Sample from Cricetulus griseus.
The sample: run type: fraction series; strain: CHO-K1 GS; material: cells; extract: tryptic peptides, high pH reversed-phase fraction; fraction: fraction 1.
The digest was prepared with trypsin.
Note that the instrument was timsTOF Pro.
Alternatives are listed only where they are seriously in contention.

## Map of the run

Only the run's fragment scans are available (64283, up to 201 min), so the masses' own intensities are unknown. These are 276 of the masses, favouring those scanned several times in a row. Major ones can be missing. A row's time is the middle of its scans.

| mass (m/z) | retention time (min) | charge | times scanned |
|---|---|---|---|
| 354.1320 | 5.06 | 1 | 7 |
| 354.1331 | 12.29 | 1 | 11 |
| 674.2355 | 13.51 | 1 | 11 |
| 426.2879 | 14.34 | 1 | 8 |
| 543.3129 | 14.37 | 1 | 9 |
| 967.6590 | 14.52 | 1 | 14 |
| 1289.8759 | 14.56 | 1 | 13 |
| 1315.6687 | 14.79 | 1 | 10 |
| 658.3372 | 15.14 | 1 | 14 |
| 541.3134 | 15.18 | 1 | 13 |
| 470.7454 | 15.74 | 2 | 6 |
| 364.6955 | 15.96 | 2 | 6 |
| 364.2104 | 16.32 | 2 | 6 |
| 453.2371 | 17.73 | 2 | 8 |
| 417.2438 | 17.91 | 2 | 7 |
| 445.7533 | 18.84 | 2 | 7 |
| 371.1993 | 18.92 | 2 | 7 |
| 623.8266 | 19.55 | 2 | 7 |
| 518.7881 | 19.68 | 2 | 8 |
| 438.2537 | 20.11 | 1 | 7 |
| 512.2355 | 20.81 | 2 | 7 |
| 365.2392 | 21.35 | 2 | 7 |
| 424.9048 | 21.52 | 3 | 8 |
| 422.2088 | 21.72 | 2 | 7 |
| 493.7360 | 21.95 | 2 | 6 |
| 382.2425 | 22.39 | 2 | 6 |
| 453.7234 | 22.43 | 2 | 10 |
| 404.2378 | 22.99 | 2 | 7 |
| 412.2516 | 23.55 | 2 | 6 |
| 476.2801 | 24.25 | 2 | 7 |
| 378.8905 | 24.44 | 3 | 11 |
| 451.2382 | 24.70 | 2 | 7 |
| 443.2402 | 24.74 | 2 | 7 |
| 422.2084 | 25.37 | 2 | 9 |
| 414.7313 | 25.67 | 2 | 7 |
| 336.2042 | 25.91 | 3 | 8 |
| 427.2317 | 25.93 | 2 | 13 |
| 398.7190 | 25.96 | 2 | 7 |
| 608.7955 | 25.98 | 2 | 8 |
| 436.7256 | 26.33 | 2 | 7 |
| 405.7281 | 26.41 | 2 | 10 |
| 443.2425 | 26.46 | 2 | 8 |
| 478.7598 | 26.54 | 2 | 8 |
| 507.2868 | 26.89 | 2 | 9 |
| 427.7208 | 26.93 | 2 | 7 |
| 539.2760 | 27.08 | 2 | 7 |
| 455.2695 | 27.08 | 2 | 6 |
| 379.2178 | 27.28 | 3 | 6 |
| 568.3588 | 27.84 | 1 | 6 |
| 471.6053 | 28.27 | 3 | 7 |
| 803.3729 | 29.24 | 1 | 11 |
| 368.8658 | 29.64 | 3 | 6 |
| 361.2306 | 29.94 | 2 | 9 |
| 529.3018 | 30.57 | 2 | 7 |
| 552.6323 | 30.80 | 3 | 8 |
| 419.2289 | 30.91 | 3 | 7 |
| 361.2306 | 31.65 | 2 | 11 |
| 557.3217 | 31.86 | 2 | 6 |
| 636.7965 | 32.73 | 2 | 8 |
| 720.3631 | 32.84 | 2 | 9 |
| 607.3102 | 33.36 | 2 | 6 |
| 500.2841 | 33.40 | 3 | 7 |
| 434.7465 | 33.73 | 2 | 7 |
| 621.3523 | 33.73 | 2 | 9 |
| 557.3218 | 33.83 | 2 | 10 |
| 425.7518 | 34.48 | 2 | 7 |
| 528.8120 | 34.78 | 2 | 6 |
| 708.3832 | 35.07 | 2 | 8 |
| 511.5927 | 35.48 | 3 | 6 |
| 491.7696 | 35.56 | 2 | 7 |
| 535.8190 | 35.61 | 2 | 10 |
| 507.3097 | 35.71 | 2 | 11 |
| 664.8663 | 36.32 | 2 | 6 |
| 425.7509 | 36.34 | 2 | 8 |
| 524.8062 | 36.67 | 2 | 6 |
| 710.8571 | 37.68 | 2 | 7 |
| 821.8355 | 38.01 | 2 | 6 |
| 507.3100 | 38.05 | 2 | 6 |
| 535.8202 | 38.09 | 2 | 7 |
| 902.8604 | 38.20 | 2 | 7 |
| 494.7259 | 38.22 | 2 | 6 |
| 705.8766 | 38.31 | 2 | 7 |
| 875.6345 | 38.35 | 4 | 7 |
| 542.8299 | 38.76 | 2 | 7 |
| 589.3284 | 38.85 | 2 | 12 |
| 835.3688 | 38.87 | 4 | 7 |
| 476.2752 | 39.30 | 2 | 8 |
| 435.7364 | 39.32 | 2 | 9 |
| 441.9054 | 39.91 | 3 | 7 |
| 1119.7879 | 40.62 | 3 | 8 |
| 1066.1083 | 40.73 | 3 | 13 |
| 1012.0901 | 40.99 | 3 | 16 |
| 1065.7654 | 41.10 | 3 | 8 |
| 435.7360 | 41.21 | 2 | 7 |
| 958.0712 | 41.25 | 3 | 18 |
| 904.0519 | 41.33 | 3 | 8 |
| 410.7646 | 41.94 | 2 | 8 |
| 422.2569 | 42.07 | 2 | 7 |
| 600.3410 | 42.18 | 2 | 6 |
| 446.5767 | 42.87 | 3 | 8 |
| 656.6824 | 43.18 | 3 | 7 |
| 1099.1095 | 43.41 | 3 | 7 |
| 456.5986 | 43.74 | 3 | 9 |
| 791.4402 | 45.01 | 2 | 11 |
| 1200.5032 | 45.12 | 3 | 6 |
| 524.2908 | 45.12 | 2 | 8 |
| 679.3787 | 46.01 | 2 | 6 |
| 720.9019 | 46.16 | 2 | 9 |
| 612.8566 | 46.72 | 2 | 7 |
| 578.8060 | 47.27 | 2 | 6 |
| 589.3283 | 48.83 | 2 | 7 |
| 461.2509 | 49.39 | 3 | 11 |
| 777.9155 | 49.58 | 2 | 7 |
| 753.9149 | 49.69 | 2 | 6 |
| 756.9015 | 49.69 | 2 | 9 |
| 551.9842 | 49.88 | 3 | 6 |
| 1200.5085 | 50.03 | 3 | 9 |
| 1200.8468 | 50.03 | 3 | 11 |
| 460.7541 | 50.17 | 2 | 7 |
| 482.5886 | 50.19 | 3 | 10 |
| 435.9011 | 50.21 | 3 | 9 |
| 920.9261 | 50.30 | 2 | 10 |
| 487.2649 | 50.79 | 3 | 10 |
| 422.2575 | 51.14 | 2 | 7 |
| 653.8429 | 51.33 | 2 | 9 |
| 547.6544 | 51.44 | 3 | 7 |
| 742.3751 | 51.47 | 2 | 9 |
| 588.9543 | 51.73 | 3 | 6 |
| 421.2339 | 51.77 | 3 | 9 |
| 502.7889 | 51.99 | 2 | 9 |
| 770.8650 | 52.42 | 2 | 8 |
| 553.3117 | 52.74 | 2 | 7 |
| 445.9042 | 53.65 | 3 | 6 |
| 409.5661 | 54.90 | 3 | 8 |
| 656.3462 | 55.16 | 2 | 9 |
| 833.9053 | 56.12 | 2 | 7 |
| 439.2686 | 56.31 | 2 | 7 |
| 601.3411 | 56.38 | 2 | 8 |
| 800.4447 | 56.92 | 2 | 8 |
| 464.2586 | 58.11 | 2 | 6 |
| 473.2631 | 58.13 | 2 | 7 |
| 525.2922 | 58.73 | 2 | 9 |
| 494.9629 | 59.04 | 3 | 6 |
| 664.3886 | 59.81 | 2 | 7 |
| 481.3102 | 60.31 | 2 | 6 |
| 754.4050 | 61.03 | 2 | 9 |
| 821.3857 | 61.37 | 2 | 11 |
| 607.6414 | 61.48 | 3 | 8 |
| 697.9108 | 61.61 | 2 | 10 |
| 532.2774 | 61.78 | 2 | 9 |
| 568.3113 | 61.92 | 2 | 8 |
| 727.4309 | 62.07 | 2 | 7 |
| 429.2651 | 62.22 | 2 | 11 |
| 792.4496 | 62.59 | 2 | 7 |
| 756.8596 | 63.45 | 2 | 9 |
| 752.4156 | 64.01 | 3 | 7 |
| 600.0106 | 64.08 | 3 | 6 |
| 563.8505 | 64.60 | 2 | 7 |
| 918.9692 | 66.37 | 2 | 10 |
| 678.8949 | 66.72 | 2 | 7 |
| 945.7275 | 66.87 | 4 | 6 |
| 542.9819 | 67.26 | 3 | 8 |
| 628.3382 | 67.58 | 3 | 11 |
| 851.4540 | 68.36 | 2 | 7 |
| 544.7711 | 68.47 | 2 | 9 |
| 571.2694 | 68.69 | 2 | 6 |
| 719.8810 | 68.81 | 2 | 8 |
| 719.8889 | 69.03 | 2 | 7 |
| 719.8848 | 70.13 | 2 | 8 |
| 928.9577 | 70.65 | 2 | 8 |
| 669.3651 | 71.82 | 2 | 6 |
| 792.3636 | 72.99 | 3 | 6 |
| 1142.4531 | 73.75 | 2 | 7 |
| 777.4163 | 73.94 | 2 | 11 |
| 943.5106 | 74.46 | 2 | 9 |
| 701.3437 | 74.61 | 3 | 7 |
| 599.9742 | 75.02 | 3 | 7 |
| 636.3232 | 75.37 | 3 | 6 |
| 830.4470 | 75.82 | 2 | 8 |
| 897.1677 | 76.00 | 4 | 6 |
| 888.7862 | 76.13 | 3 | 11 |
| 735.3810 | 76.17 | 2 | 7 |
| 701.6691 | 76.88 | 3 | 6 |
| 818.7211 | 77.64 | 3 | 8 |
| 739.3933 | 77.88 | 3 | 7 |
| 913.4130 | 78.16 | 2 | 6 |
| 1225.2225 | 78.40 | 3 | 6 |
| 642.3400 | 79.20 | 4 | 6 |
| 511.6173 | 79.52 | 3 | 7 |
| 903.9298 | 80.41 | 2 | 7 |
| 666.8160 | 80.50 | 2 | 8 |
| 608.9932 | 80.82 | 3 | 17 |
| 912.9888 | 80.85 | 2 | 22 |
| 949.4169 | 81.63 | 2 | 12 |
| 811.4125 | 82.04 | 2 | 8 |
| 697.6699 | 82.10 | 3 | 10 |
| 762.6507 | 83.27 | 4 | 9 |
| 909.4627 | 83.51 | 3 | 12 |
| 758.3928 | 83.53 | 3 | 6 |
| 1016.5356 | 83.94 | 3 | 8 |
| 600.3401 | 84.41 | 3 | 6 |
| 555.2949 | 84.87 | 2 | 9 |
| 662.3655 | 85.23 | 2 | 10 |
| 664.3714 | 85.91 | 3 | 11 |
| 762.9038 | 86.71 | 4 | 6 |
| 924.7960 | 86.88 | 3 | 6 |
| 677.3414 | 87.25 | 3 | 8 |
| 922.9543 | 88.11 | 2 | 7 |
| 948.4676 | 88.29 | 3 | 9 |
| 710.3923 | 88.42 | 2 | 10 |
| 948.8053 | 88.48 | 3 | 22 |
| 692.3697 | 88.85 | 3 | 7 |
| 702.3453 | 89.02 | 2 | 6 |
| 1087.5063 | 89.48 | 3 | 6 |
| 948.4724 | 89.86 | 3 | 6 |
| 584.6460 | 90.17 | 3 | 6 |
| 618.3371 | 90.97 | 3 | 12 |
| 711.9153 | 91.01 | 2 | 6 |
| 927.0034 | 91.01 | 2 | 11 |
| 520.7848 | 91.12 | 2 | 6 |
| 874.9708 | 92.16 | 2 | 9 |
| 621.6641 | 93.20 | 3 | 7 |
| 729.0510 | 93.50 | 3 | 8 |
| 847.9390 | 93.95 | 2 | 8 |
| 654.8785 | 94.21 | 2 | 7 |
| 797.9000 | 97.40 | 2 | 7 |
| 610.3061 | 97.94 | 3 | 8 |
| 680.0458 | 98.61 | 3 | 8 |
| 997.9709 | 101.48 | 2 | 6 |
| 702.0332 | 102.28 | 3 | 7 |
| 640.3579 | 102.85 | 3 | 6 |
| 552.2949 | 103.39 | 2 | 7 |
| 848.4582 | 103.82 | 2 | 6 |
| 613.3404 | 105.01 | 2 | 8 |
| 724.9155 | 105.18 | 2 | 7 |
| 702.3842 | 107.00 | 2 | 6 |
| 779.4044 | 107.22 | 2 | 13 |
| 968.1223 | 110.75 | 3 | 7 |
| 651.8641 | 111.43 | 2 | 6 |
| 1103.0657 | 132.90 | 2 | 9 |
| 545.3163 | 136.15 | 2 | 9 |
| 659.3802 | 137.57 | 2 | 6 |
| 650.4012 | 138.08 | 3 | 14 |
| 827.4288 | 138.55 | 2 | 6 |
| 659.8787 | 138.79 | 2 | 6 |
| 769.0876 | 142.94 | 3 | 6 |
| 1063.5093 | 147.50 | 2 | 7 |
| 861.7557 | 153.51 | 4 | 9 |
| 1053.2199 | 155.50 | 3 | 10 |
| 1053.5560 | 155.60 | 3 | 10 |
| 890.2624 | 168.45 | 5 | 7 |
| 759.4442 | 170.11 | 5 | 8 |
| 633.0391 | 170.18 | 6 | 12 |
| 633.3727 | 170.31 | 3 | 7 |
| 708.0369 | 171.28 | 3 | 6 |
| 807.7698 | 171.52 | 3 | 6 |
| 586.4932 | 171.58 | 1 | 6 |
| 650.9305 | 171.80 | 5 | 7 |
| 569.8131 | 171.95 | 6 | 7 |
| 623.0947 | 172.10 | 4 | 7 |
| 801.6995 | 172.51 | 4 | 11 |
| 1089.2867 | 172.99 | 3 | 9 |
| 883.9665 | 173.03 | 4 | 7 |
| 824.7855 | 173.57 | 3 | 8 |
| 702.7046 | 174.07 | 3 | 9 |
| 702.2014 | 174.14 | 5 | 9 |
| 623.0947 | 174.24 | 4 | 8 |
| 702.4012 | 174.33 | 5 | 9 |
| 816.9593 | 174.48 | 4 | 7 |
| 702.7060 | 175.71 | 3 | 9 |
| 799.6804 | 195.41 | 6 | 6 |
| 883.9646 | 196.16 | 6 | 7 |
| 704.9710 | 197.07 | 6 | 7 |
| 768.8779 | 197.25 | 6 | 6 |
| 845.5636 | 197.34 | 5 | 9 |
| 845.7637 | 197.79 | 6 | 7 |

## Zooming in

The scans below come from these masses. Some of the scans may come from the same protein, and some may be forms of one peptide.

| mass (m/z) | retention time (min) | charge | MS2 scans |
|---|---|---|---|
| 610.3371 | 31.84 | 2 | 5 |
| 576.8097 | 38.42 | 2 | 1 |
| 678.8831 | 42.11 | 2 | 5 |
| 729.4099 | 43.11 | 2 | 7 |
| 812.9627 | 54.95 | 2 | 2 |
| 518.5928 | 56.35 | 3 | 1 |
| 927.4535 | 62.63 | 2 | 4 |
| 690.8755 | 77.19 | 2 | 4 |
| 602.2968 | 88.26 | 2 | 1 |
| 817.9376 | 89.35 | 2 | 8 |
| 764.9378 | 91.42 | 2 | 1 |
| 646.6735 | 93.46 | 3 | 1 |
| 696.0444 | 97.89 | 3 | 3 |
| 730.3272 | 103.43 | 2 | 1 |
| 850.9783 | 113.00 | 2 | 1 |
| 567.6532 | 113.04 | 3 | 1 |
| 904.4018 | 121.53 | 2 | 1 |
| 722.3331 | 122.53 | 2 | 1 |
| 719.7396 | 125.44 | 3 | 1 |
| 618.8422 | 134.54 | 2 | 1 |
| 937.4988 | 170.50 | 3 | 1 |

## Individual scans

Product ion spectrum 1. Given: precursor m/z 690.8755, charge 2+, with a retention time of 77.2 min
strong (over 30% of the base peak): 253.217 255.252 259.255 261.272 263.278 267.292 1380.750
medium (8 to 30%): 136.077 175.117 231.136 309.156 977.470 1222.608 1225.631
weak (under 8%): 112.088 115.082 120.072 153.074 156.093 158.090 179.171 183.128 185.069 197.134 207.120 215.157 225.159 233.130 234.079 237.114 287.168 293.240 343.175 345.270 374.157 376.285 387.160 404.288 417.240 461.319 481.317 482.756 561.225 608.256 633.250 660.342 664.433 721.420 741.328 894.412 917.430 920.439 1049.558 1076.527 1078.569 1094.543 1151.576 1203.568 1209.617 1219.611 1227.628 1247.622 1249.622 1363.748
Annotation: y1 (175.12), y3 (417.24), y5 (660.34), y7 (920.44), y8 (977.47), b1 (404.29), b4 (721.42), y1-NH3 (158.09), b7-NH3 (1076.53), a1 (376.29), precursor (1380.75), imm R-NH3 (112.09), imm Y (136.08)
Best match: (tmtpro)-VGPYNEELR
Confidence in the match: fairly confident
Source protein: Tubulin-folding cofactor B (Tbcb, A0A9J7GNU9)

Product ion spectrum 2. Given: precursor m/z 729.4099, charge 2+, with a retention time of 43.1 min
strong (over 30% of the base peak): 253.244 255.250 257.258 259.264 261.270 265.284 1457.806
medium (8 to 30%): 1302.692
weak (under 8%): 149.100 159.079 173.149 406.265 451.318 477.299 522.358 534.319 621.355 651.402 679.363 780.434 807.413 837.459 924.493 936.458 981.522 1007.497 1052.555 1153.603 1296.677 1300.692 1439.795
Annotation: y1 (451.32), y2 (522.36), y3 (651.40), y4 (780.43), y5 (837.46), y6 (924.49), y7 (981.52), y8 (1052.56), b1 (406.27), b2 (477.30), b3 (534.32), b4 (621.36), b6 (807.41), b7 (936.46), b8 (1007.50), precursor (1457.81)
Best match: (tmtpro)-TAGSGEEAK(tmtpro)
Confidence in the match: fairly confident
Source protein: PDZ and LIM domain 1 (elfin) (Pdlim1, G3HXY1)

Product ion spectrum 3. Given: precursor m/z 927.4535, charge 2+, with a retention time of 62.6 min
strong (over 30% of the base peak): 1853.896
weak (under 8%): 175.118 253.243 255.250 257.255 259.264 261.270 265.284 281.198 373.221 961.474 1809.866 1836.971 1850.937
Annotation: y1 (175.12), y3 (373.22), y9 (961.47), precursor (1853.90)
Best match: (tmtpro)-NSSQGDTFPAGDTPR
Confidence in the match: tentative
Source protein: RNA polymerase II-associated protein 3 (Rpap3, A0A061IKA8), if the peptide is right

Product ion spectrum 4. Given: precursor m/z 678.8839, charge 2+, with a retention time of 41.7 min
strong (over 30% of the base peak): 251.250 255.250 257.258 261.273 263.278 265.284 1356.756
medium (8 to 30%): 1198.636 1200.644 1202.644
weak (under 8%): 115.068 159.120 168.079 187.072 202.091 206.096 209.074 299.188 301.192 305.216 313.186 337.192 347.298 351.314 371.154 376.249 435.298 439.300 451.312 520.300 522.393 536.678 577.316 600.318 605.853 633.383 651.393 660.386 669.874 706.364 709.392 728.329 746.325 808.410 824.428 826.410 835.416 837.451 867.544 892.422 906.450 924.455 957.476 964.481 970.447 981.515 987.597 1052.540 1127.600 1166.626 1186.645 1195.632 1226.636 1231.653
Relative to scan 2, this peptide measures about 101.05 Da lighter. Shared peaks include scan 2's y1, y3, y5 and y7. Shifted by that mass: scan 2's b2 to 376.25 (b1 here), b4 to 520.30 (b3 here), b6 to 706.36 (b5 here), b7 to 835.42 (b6 here), b8 to 906.45 (b7 here).
Annotation: y1 (451.31), y3 (651.39), y5 (837.45), y7 (981.52), b1 (376.25), b3 (520.30), b4 (577.32), b5 (706.36), b6 (835.42), b7 (906.45), y3-H2O (633.38), y7-NH3 (964.48), precursor-H2O²⁺ (669.87), precursor (1356.76)
Best match: (tmtpro)-AGSGEEAK(tmtpro)
Confidence in the match: tentative
Source protein: PDZ and LIM domain 1 (elfin) (Pdlim1, G3HXY1), if the peptide is right

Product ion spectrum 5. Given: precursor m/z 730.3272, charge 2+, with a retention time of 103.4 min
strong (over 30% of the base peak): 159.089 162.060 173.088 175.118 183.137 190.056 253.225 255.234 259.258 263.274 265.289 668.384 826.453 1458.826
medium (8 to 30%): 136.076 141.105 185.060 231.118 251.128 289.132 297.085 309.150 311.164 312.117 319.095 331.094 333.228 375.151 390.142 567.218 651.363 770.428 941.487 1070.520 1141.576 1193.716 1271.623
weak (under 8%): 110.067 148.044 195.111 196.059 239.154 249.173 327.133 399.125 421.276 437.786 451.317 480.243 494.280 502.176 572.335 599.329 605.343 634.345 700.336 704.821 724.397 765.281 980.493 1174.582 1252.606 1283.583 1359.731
Annotation: y1 (175.12), y5 (668.38), y7 (826.45), y8 (941.49), y9 (1070.52), y10 (1141.58), b1 (190.06), b2 (319.10), y5-NH3 (651.36), y11-H2O (1252.61), a1 (162.06), imm W (159.09)
Best match: (ac)-M(ox)EAEDGTPPLWR
Confidence in the match: confident
Source protein: COMM domain containing 8 (A0A8C2LZ66)

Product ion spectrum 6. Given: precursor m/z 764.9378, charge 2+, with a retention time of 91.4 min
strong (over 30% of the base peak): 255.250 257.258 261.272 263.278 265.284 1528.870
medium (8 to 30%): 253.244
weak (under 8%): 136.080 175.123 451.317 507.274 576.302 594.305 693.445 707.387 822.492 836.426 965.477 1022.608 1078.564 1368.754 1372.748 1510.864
Annotation: y1 (451.32), y3 (693.45), y4 (822.49), y6 (1022.61), b2 (507.27), b3 (594.31), b4 (707.39), b5 (836.43), b6 (965.48), b7 (1078.56), b3-H2O (576.30), precursor (1528.87)
Best match: (tmtpro)-SDSIEELK(tmtpro)
Confidence in the match: fairly confident
Source protein: RNA polymerase II-associated protein 3 (Rpap3, A0A061IKA8)

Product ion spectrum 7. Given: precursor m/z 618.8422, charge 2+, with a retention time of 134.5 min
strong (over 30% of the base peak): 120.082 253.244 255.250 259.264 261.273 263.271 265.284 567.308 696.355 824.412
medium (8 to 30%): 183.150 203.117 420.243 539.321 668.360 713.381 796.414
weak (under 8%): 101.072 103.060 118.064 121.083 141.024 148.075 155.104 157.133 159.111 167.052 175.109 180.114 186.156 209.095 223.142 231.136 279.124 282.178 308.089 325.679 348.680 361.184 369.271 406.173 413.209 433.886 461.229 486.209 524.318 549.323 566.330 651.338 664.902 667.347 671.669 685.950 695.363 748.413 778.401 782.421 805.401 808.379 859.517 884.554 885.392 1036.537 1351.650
Annotation: b1 (420.24), b2 (567.31), b3 (696.36), b4 (824.41), y5-NH3 (524.32), a2 (539.32), a3 (668.36), a4 (796.41), imm Q (101.07), imm F (120.08)
Best match: (tmtpro)-DFEQPLAI
Confidence in the match: leaning
Source protein: PDZ and LIM domain 1 (elfin) (Pdlim1, G3HXY1), if the peptide is right

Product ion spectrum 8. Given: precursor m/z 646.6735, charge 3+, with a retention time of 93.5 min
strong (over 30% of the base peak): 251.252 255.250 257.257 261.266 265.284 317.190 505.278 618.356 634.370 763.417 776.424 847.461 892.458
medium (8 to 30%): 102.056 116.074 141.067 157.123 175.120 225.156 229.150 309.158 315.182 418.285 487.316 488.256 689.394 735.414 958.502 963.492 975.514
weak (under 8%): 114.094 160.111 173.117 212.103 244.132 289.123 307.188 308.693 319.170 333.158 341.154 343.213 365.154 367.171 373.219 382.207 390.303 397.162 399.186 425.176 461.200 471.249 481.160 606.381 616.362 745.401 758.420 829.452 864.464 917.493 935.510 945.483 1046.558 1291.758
Annotation: y1 (175.12), y3 (319.17), y5 (505.28), y6 (618.36), y7 (689.39), y8 (776.42), y9 (847.46), y10 (975.51), y10²⁺ (488.26), y11 (1046.56), b3 (634.37), b4 (763.42), b5 (892.46), b6 (963.49), y5-H2O²⁺ (244.13), y8-H2O (758.42), y9-H2O (829.45), y10-NH3 (958.50), b2-H2O (487.32), b3-H2O (616.36), b4-H2O (745.40), b6-H2O (945.48), a1 (390.30), a3 (606.38), a4 (735.41), a5 (864.46), imm E (102.06)
Best match: (tmtpro)-LSEEEAQASAISVGSR
Confidence in the match: confident
Source protein: Tubulin-folding cofactor B (Tbcb, A0A9J7GNU9)

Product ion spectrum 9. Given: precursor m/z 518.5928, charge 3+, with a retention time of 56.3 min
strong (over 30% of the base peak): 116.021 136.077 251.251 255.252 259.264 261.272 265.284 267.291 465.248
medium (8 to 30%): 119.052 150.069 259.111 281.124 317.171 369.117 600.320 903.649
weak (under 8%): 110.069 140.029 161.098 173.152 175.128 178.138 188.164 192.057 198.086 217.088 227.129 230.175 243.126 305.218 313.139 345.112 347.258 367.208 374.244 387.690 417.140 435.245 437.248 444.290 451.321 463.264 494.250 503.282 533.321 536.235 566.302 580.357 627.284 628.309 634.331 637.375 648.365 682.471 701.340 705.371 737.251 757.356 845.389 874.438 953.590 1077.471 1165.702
Annotation: y1 (451.32), y2 (580.36), y3 (637.38), b1 (465.25), b2 (628.31), b3 (757.36), a1 (437.25), a2 (600.32), imm Y (136.08)
Best match: (tmtpro)-C(cam)YEC(cam)GEK(tmtpro)
Confidence in the match: fairly confident
Source protein: Serine/arginine-rich splicing factor 7 (Srsf7, A0A8C2MG31)

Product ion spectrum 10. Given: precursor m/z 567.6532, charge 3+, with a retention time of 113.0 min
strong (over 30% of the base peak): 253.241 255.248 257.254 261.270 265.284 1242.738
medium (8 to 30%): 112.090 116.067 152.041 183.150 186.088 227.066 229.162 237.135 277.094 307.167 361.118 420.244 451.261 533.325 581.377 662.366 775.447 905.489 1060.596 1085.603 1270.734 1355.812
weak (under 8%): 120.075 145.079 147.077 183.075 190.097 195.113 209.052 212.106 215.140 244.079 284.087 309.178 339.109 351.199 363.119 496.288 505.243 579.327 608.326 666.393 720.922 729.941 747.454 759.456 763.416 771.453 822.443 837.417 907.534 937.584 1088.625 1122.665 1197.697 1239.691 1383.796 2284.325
Annotation: b1 (420.24), b2 (533.33), b3 (662.37), b4 (775.45), b6 (1060.60), b7²⁺ (579.33), b8 (1270.73), b10²⁺ (720.92), a4 (747.45), a8 (1242.74)
Best match: (tmtpro)-DLEIERPILGQN
Confidence in the match: fairly confident
Source protein: Protein NDRG3 (LOC100754366, A0A9J7G7Z1)

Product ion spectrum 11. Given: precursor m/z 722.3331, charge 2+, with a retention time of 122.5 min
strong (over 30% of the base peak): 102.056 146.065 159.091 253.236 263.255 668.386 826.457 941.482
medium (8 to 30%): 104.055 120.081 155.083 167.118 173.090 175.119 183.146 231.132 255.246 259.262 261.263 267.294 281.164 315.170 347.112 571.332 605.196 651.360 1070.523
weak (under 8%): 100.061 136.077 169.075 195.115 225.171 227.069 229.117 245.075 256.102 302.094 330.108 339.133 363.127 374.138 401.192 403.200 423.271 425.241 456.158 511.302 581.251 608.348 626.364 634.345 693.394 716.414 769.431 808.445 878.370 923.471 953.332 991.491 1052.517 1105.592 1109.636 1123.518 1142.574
Relative to scan 5, the neutral mass is about 15.99 Da lighter. Recurring here: that scan's y1, y5, y7, y8 and y9.
Annotation: y1 (175.12), y4 (571.33), y5 (668.39), y6 (769.43), y7 (826.46), y8 (941.48), y9 (1070.52), b3 (374.14), y5-NH3 (651.36), y7-H2O (808.45), y8-H2O (923.47), y9-H2O (1052.52), a1 (146.07), int ED (245.08), imm E (102.06), imm M (104.06), imm W (159.09)
Best match: (ac)-MEAEDGTPPLWR
Confidence in the match: confident
Source protein: COMM domain containing 8 (A0A8C2LZ66)

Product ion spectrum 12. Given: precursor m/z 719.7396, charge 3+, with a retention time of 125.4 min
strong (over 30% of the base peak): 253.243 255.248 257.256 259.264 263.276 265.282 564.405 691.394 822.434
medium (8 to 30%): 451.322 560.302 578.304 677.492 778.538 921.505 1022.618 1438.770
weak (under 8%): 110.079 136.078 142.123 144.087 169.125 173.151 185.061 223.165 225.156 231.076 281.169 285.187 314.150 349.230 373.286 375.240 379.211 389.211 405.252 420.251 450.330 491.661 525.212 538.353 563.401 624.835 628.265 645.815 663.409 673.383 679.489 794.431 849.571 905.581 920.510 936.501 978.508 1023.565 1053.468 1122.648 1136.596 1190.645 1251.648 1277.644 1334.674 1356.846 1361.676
Annotation: y1 (451.32), y2 (564.41), y3 (677.49), y4 (778.54), y5 (849.57), b3 (578.30), b4 (691.39), b5 (822.43), b6 (921.51), b8 (1136.60), b3-H2O (560.30), b4-H2O (673.38), b11-H2O (1361.68)
Best match: (tmtpro)-DASLMVTNDGATILK(tmtpro)
Confidence in the match: confident
Source protein: T-complex protein 1 subunit beta (Cct2, G3HZ42)

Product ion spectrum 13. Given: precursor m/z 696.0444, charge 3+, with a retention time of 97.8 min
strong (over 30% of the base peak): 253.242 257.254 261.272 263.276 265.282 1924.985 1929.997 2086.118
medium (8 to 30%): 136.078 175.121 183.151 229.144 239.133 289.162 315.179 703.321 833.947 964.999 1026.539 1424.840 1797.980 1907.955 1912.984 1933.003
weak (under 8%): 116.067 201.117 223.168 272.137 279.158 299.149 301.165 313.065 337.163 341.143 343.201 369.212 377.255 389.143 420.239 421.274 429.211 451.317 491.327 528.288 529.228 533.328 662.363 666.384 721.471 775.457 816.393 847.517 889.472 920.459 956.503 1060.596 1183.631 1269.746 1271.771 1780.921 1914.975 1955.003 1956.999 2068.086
Against scan 10, this peptide measures about 385.17 Da heavier. Shared peaks include that scan's b1, b2, b3, b4 and b6.
Annotation: y1 (175.12), y2 (289.16), y6 (703.32), y7 (816.39), y9 (1026.54), y14²⁺ (833.95), b1 (420.24), b2 (533.33), b3 (662.36), b4 (775.46), b6 (1060.60), b13 (1797.98), b14²⁺ (956.50), y2-NH3 (272.14), b13-NH3 (1780.92), precursor (2086.12)
Best match: (tmtpro)-DLEIERPILGQNDNR
Confidence in the match: fairly confident
Source protein: Protein NDRG3 (LOC100754366, A0A9J7G7Z1)

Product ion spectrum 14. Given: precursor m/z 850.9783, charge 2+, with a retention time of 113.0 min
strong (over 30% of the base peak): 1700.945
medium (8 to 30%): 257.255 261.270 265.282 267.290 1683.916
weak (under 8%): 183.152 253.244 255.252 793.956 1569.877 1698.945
Annotation: precursor (1700.95)
Best match: (tmtpro)-DLEIERPILGQN
Confidence in the match: tentative
Source protein: Protein NDRG3 (LOC100754366, A0A9J7G7Z1), if the peptide is right

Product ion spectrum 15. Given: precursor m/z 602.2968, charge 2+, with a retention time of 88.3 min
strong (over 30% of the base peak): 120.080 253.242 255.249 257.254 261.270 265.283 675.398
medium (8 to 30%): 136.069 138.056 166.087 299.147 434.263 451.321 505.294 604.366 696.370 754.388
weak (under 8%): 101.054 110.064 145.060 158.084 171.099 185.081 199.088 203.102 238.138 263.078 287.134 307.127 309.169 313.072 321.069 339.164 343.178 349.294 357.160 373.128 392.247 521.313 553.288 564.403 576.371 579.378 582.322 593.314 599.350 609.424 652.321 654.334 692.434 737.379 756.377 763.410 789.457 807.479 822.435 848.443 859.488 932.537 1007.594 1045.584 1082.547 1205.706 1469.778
Annotation: y1 (166.09), b1 (434.26), b2 (505.29), b3 (604.37), b4 (675.40), b5 (822.44), a3 (576.37), imm F (120.08)
Best match: (tmtpro)-EAVAM(ox)ESF
Confidence in the match: confident
Source protein: T-complex protein 1 subunit beta (Cct2, G3HZ42)

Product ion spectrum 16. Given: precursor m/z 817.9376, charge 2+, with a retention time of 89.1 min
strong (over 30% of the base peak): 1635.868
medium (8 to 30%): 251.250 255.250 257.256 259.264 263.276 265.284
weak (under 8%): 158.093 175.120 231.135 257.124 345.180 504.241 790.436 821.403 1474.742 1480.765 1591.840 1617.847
Annotation: y1 (175.12), y4 (504.24), b5 (790.44), y1-NH3 (158.09)
Best match: (tmtpro)-GATQQILDEAER
Confidence in the match: fairly confident
Source protein: T-complex protein 1 subunit beta (Cct2, G3HZ42)

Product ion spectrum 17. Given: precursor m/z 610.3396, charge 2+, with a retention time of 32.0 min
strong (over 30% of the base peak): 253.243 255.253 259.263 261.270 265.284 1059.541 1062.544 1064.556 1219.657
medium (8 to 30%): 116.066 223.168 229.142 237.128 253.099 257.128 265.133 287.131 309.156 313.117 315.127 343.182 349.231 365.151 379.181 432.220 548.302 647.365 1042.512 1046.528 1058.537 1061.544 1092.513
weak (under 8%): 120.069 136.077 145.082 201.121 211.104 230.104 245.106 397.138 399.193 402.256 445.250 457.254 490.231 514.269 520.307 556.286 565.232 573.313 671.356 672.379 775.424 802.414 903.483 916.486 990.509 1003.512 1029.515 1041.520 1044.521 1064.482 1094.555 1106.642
Annotation: y5 (445.25), y6 (573.31), y7 (672.38), b2 (548.30), b3 (647.37), b4 (775.42), b6 (903.48), y6-NH3 (556.29), a2 (520.31)
Best match: (tmtpro)-NEVQAGAAR
Confidence in the match: tentative
Source protein: U1 small nuclear ribonucleoprotein A (I79_012406, G3HNR3), if the peptide is right

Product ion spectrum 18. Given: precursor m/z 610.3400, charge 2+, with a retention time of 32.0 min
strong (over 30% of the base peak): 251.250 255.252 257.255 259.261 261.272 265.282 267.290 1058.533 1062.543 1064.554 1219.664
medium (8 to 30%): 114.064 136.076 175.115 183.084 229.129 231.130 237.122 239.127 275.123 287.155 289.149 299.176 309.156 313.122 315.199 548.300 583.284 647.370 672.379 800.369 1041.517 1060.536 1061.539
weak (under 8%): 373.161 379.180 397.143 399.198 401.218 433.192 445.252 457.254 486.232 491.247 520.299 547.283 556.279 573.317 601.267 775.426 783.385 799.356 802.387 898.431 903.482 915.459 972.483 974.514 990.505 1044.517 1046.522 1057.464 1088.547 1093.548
Annotation: y5 (445.25), y6 (573.32), y6²⁺ (287.16), y7 (672.38), y8²⁺ (401.22), b2 (548.30), b3 (647.37), b4 (775.43), b6 (903.48), b7 (974.51), y2-NH3 (229.13), y6-NH3 (556.28), a2 (520.30), precursor (1219.66)
Best match: (tmtpro)-NEVQAGAAR
Confidence in the match: fairly confident
Source protein: U1 small nuclear ribonucleoprotein A (I79_012406, G3HNR3)

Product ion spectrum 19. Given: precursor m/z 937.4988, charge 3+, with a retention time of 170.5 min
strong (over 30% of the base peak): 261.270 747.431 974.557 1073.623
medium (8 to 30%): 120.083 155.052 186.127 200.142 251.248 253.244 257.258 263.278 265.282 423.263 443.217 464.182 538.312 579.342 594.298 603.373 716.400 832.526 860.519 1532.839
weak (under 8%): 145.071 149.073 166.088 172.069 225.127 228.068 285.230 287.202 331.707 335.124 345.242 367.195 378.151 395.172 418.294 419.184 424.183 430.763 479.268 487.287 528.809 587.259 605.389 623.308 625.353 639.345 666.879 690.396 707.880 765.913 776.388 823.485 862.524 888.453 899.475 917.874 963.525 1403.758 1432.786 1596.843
Annotation: y1 (166.09), y6 (594.30), b1 (418.29), b3 (603.37), b5 (747.43), b6 (860.52), b7 (974.56), b8 (1073.62), b12 (1532.84), y5-NH3 (464.18), imm F (120.08)
Best match: (tmtpro)-LANSGINVMQVTELQSINISGNGF
Confidence in the match: fairly confident
Source protein: Trans-acting transcription factor 1 (Sp1, A0A8C2M1R8)

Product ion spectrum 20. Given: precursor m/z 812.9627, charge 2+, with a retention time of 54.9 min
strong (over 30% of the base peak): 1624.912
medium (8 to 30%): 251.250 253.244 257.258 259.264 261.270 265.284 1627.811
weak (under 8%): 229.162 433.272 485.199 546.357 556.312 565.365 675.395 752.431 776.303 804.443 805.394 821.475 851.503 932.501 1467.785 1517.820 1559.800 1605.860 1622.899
Annotation: y2 (565.37), y4 (821.48), b1 (433.27), b2 (546.36), b3 (675.40), b4 (804.44), b5 (932.50), precursor (1624.91)
Best match: (tmtpro)-QIEEQQNK(tmtpro)
Confidence in the match: fairly confident
Source protein: RNA polymerase II-associated protein 3 (Rpap3, A0A061IKA8)

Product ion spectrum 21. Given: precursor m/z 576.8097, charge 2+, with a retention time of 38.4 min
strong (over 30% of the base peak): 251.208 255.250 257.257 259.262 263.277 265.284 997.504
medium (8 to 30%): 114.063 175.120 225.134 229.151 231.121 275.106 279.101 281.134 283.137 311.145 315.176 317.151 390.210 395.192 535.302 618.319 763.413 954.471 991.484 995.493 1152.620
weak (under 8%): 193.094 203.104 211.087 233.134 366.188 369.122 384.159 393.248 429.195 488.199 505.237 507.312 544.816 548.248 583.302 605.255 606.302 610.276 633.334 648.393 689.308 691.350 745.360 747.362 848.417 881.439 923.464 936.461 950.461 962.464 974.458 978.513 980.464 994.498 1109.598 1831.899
Annotation: y1 (175.12), y3 (390.21), y4 (505.24), y5 (618.32), y6 (747.36), b2 (535.30), b3 (648.39), b4 (763.41), b6 (978.51), a2 (507.31), precursor (1152.62)
Best match: (tmtpro)-TEIDNTR
Confidence in the match: fairly confident
Source protein: Telomere-associated protein RIF1 (Rif1, A0A9J7G6T6)

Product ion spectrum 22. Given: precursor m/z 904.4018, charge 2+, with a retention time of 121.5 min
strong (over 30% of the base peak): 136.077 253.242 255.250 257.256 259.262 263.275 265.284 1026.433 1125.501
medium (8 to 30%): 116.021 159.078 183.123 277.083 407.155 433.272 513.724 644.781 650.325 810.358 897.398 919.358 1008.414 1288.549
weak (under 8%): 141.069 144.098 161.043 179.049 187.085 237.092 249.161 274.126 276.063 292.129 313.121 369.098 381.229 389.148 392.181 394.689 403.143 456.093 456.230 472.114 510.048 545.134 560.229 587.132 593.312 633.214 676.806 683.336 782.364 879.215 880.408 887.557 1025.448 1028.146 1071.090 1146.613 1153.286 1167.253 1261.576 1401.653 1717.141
Annotation: y2 (292.13), y3 (407.16), y6 (782.36), b1 (433.27), b2 (593.31), b3 (650.33), b4 (810.36), b5 (897.40), b6 (1026.43), b7 (1125.50), b8 (1288.55), b9 (1401.65), y3-H2O (389.15), b6-H2O (1008.41), int EVY (392.18), imm Y (136.08)
Best match: (tmtpro)-QC(cam)GC(cam)SEVYLDC(cam)L
Confidence in the match: confident
Source protein: Exportin-T (Xpot, G3H9J8)

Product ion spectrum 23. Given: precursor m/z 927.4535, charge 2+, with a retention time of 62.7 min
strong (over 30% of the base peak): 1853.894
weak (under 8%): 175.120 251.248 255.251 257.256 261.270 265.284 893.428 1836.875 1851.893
Annotation: y1 (175.12), b6 (893.43), precursor (1853.89)
Best match: (tmtpro)-NSSQGDTFPAGDTPR
Confidence in the match: tentative
Source protein: RNA polymerase II-associated protein 3 (Rpap3, A0A061IKA8), if the peptide is right

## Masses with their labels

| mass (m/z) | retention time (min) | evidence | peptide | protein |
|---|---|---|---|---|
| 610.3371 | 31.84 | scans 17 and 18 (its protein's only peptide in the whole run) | (tmtpro)-NEVQAGAAR | U1 small nuclear ribonucleoprotein A (G3HNR3) (rests on one peptide) |
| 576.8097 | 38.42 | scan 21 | (tmtpro)-TEIDNTR | Rif1 |
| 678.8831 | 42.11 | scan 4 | (tmtpro)-AGSGEEAK(tmtpro) (uncertain) | Pdlim1, if the peptide is right |
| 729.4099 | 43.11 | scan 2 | (tmtpro)-TAGSGEEAK(tmtpro) | Pdlim1 |
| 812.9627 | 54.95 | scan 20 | (tmtpro)-QIEEQQNK(tmtpro) | Rpap3 |
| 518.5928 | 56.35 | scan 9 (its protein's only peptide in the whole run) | (tmtpro)-C(cam)YEC(cam)GEK(tmtpro) | Srsf7 (rests on one peptide) |
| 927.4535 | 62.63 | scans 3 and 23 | (tmtpro)-NSSQGDTFPAGDTPR (uncertain) | Rpap3, if the peptide is right |
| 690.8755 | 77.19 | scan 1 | (tmtpro)-VGPYNEELR | Tbcb |
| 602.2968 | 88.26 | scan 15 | (tmtpro)-EAVAM(ox)ESF | Cct2 |
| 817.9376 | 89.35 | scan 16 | (tmtpro)-GATQQILDEAER | Cct2 |
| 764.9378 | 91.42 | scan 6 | (tmtpro)-SDSIEELK(tmtpro) | Rpap3 |
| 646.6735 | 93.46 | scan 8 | (tmtpro)-LSEEEAQASAISVGSR | Tbcb |
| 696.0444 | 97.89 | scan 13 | (tmtpro)-DLEIERPILGQNDNR | Protein NDRG3 (A0A9J7G7Z1) |
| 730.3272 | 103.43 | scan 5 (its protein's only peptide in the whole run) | (ac)-M(ox)EAEDGTPPLWR | COMM domain containing 8 (A0A8C2LZ66) (rests on one peptide) |
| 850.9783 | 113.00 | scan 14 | (tmtpro)-DLEIERPILGQN (uncertain) | Protein NDRG3 (A0A9J7G7Z1), if the peptide is right |
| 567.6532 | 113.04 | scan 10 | (tmtpro)-DLEIERPILGQN | Protein NDRG3 (A0A9J7G7Z1) |
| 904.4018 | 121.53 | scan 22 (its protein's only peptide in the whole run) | (tmtpro)-QC(cam)GC(cam)SEVYLDC(cam)L | Xpot (rests on one peptide) |
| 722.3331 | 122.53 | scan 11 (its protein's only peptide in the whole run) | (ac)-MEAEDGTPPLWR | COMM domain containing 8 (A0A8C2LZ66) (rests on one peptide) |
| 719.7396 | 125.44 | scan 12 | (tmtpro)-DASLMVTNDGATILK(tmtpro) | Cct2 |
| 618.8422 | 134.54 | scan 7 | (tmtpro)-DFEQPLAI (uncertain) | Pdlim1, if the peptide is right |
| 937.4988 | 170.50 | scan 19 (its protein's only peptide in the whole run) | (tmtpro)-LANSGINVMQVTELQSINISGNGF | Sp1 (rests on one peptide) |

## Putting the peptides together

- Scans 1 and 8: 2 peptides of Tubulin-folding cofactor B (Tbcb, A0A9J7GNU9). These scans cover residues 130-138 and 149-164 of its 244 residues.
- Scans 6 and 20: 2 peptides of RNA polymerase II-associated protein 3 (Rpap3, A0A061IKA8). These scans cover residues 272-279 and 649-656 of its 661 residues. Scans 3 and 23 may belong here too.
- Scans 10 and 13: 2 peptides of Protein NDRG3 (LOC100754366, A0A9J7G7Z1). These scans cover residues 234-248 of its 375 residues. Scan 14 may belong here too.
- Scans 12, 15 and 16: 3 peptides of T-complex protein 1 subunit beta (Cct2, G3HZ42). These scans cover residues 58-72, 377-388 and 432-439 of its 535 residues.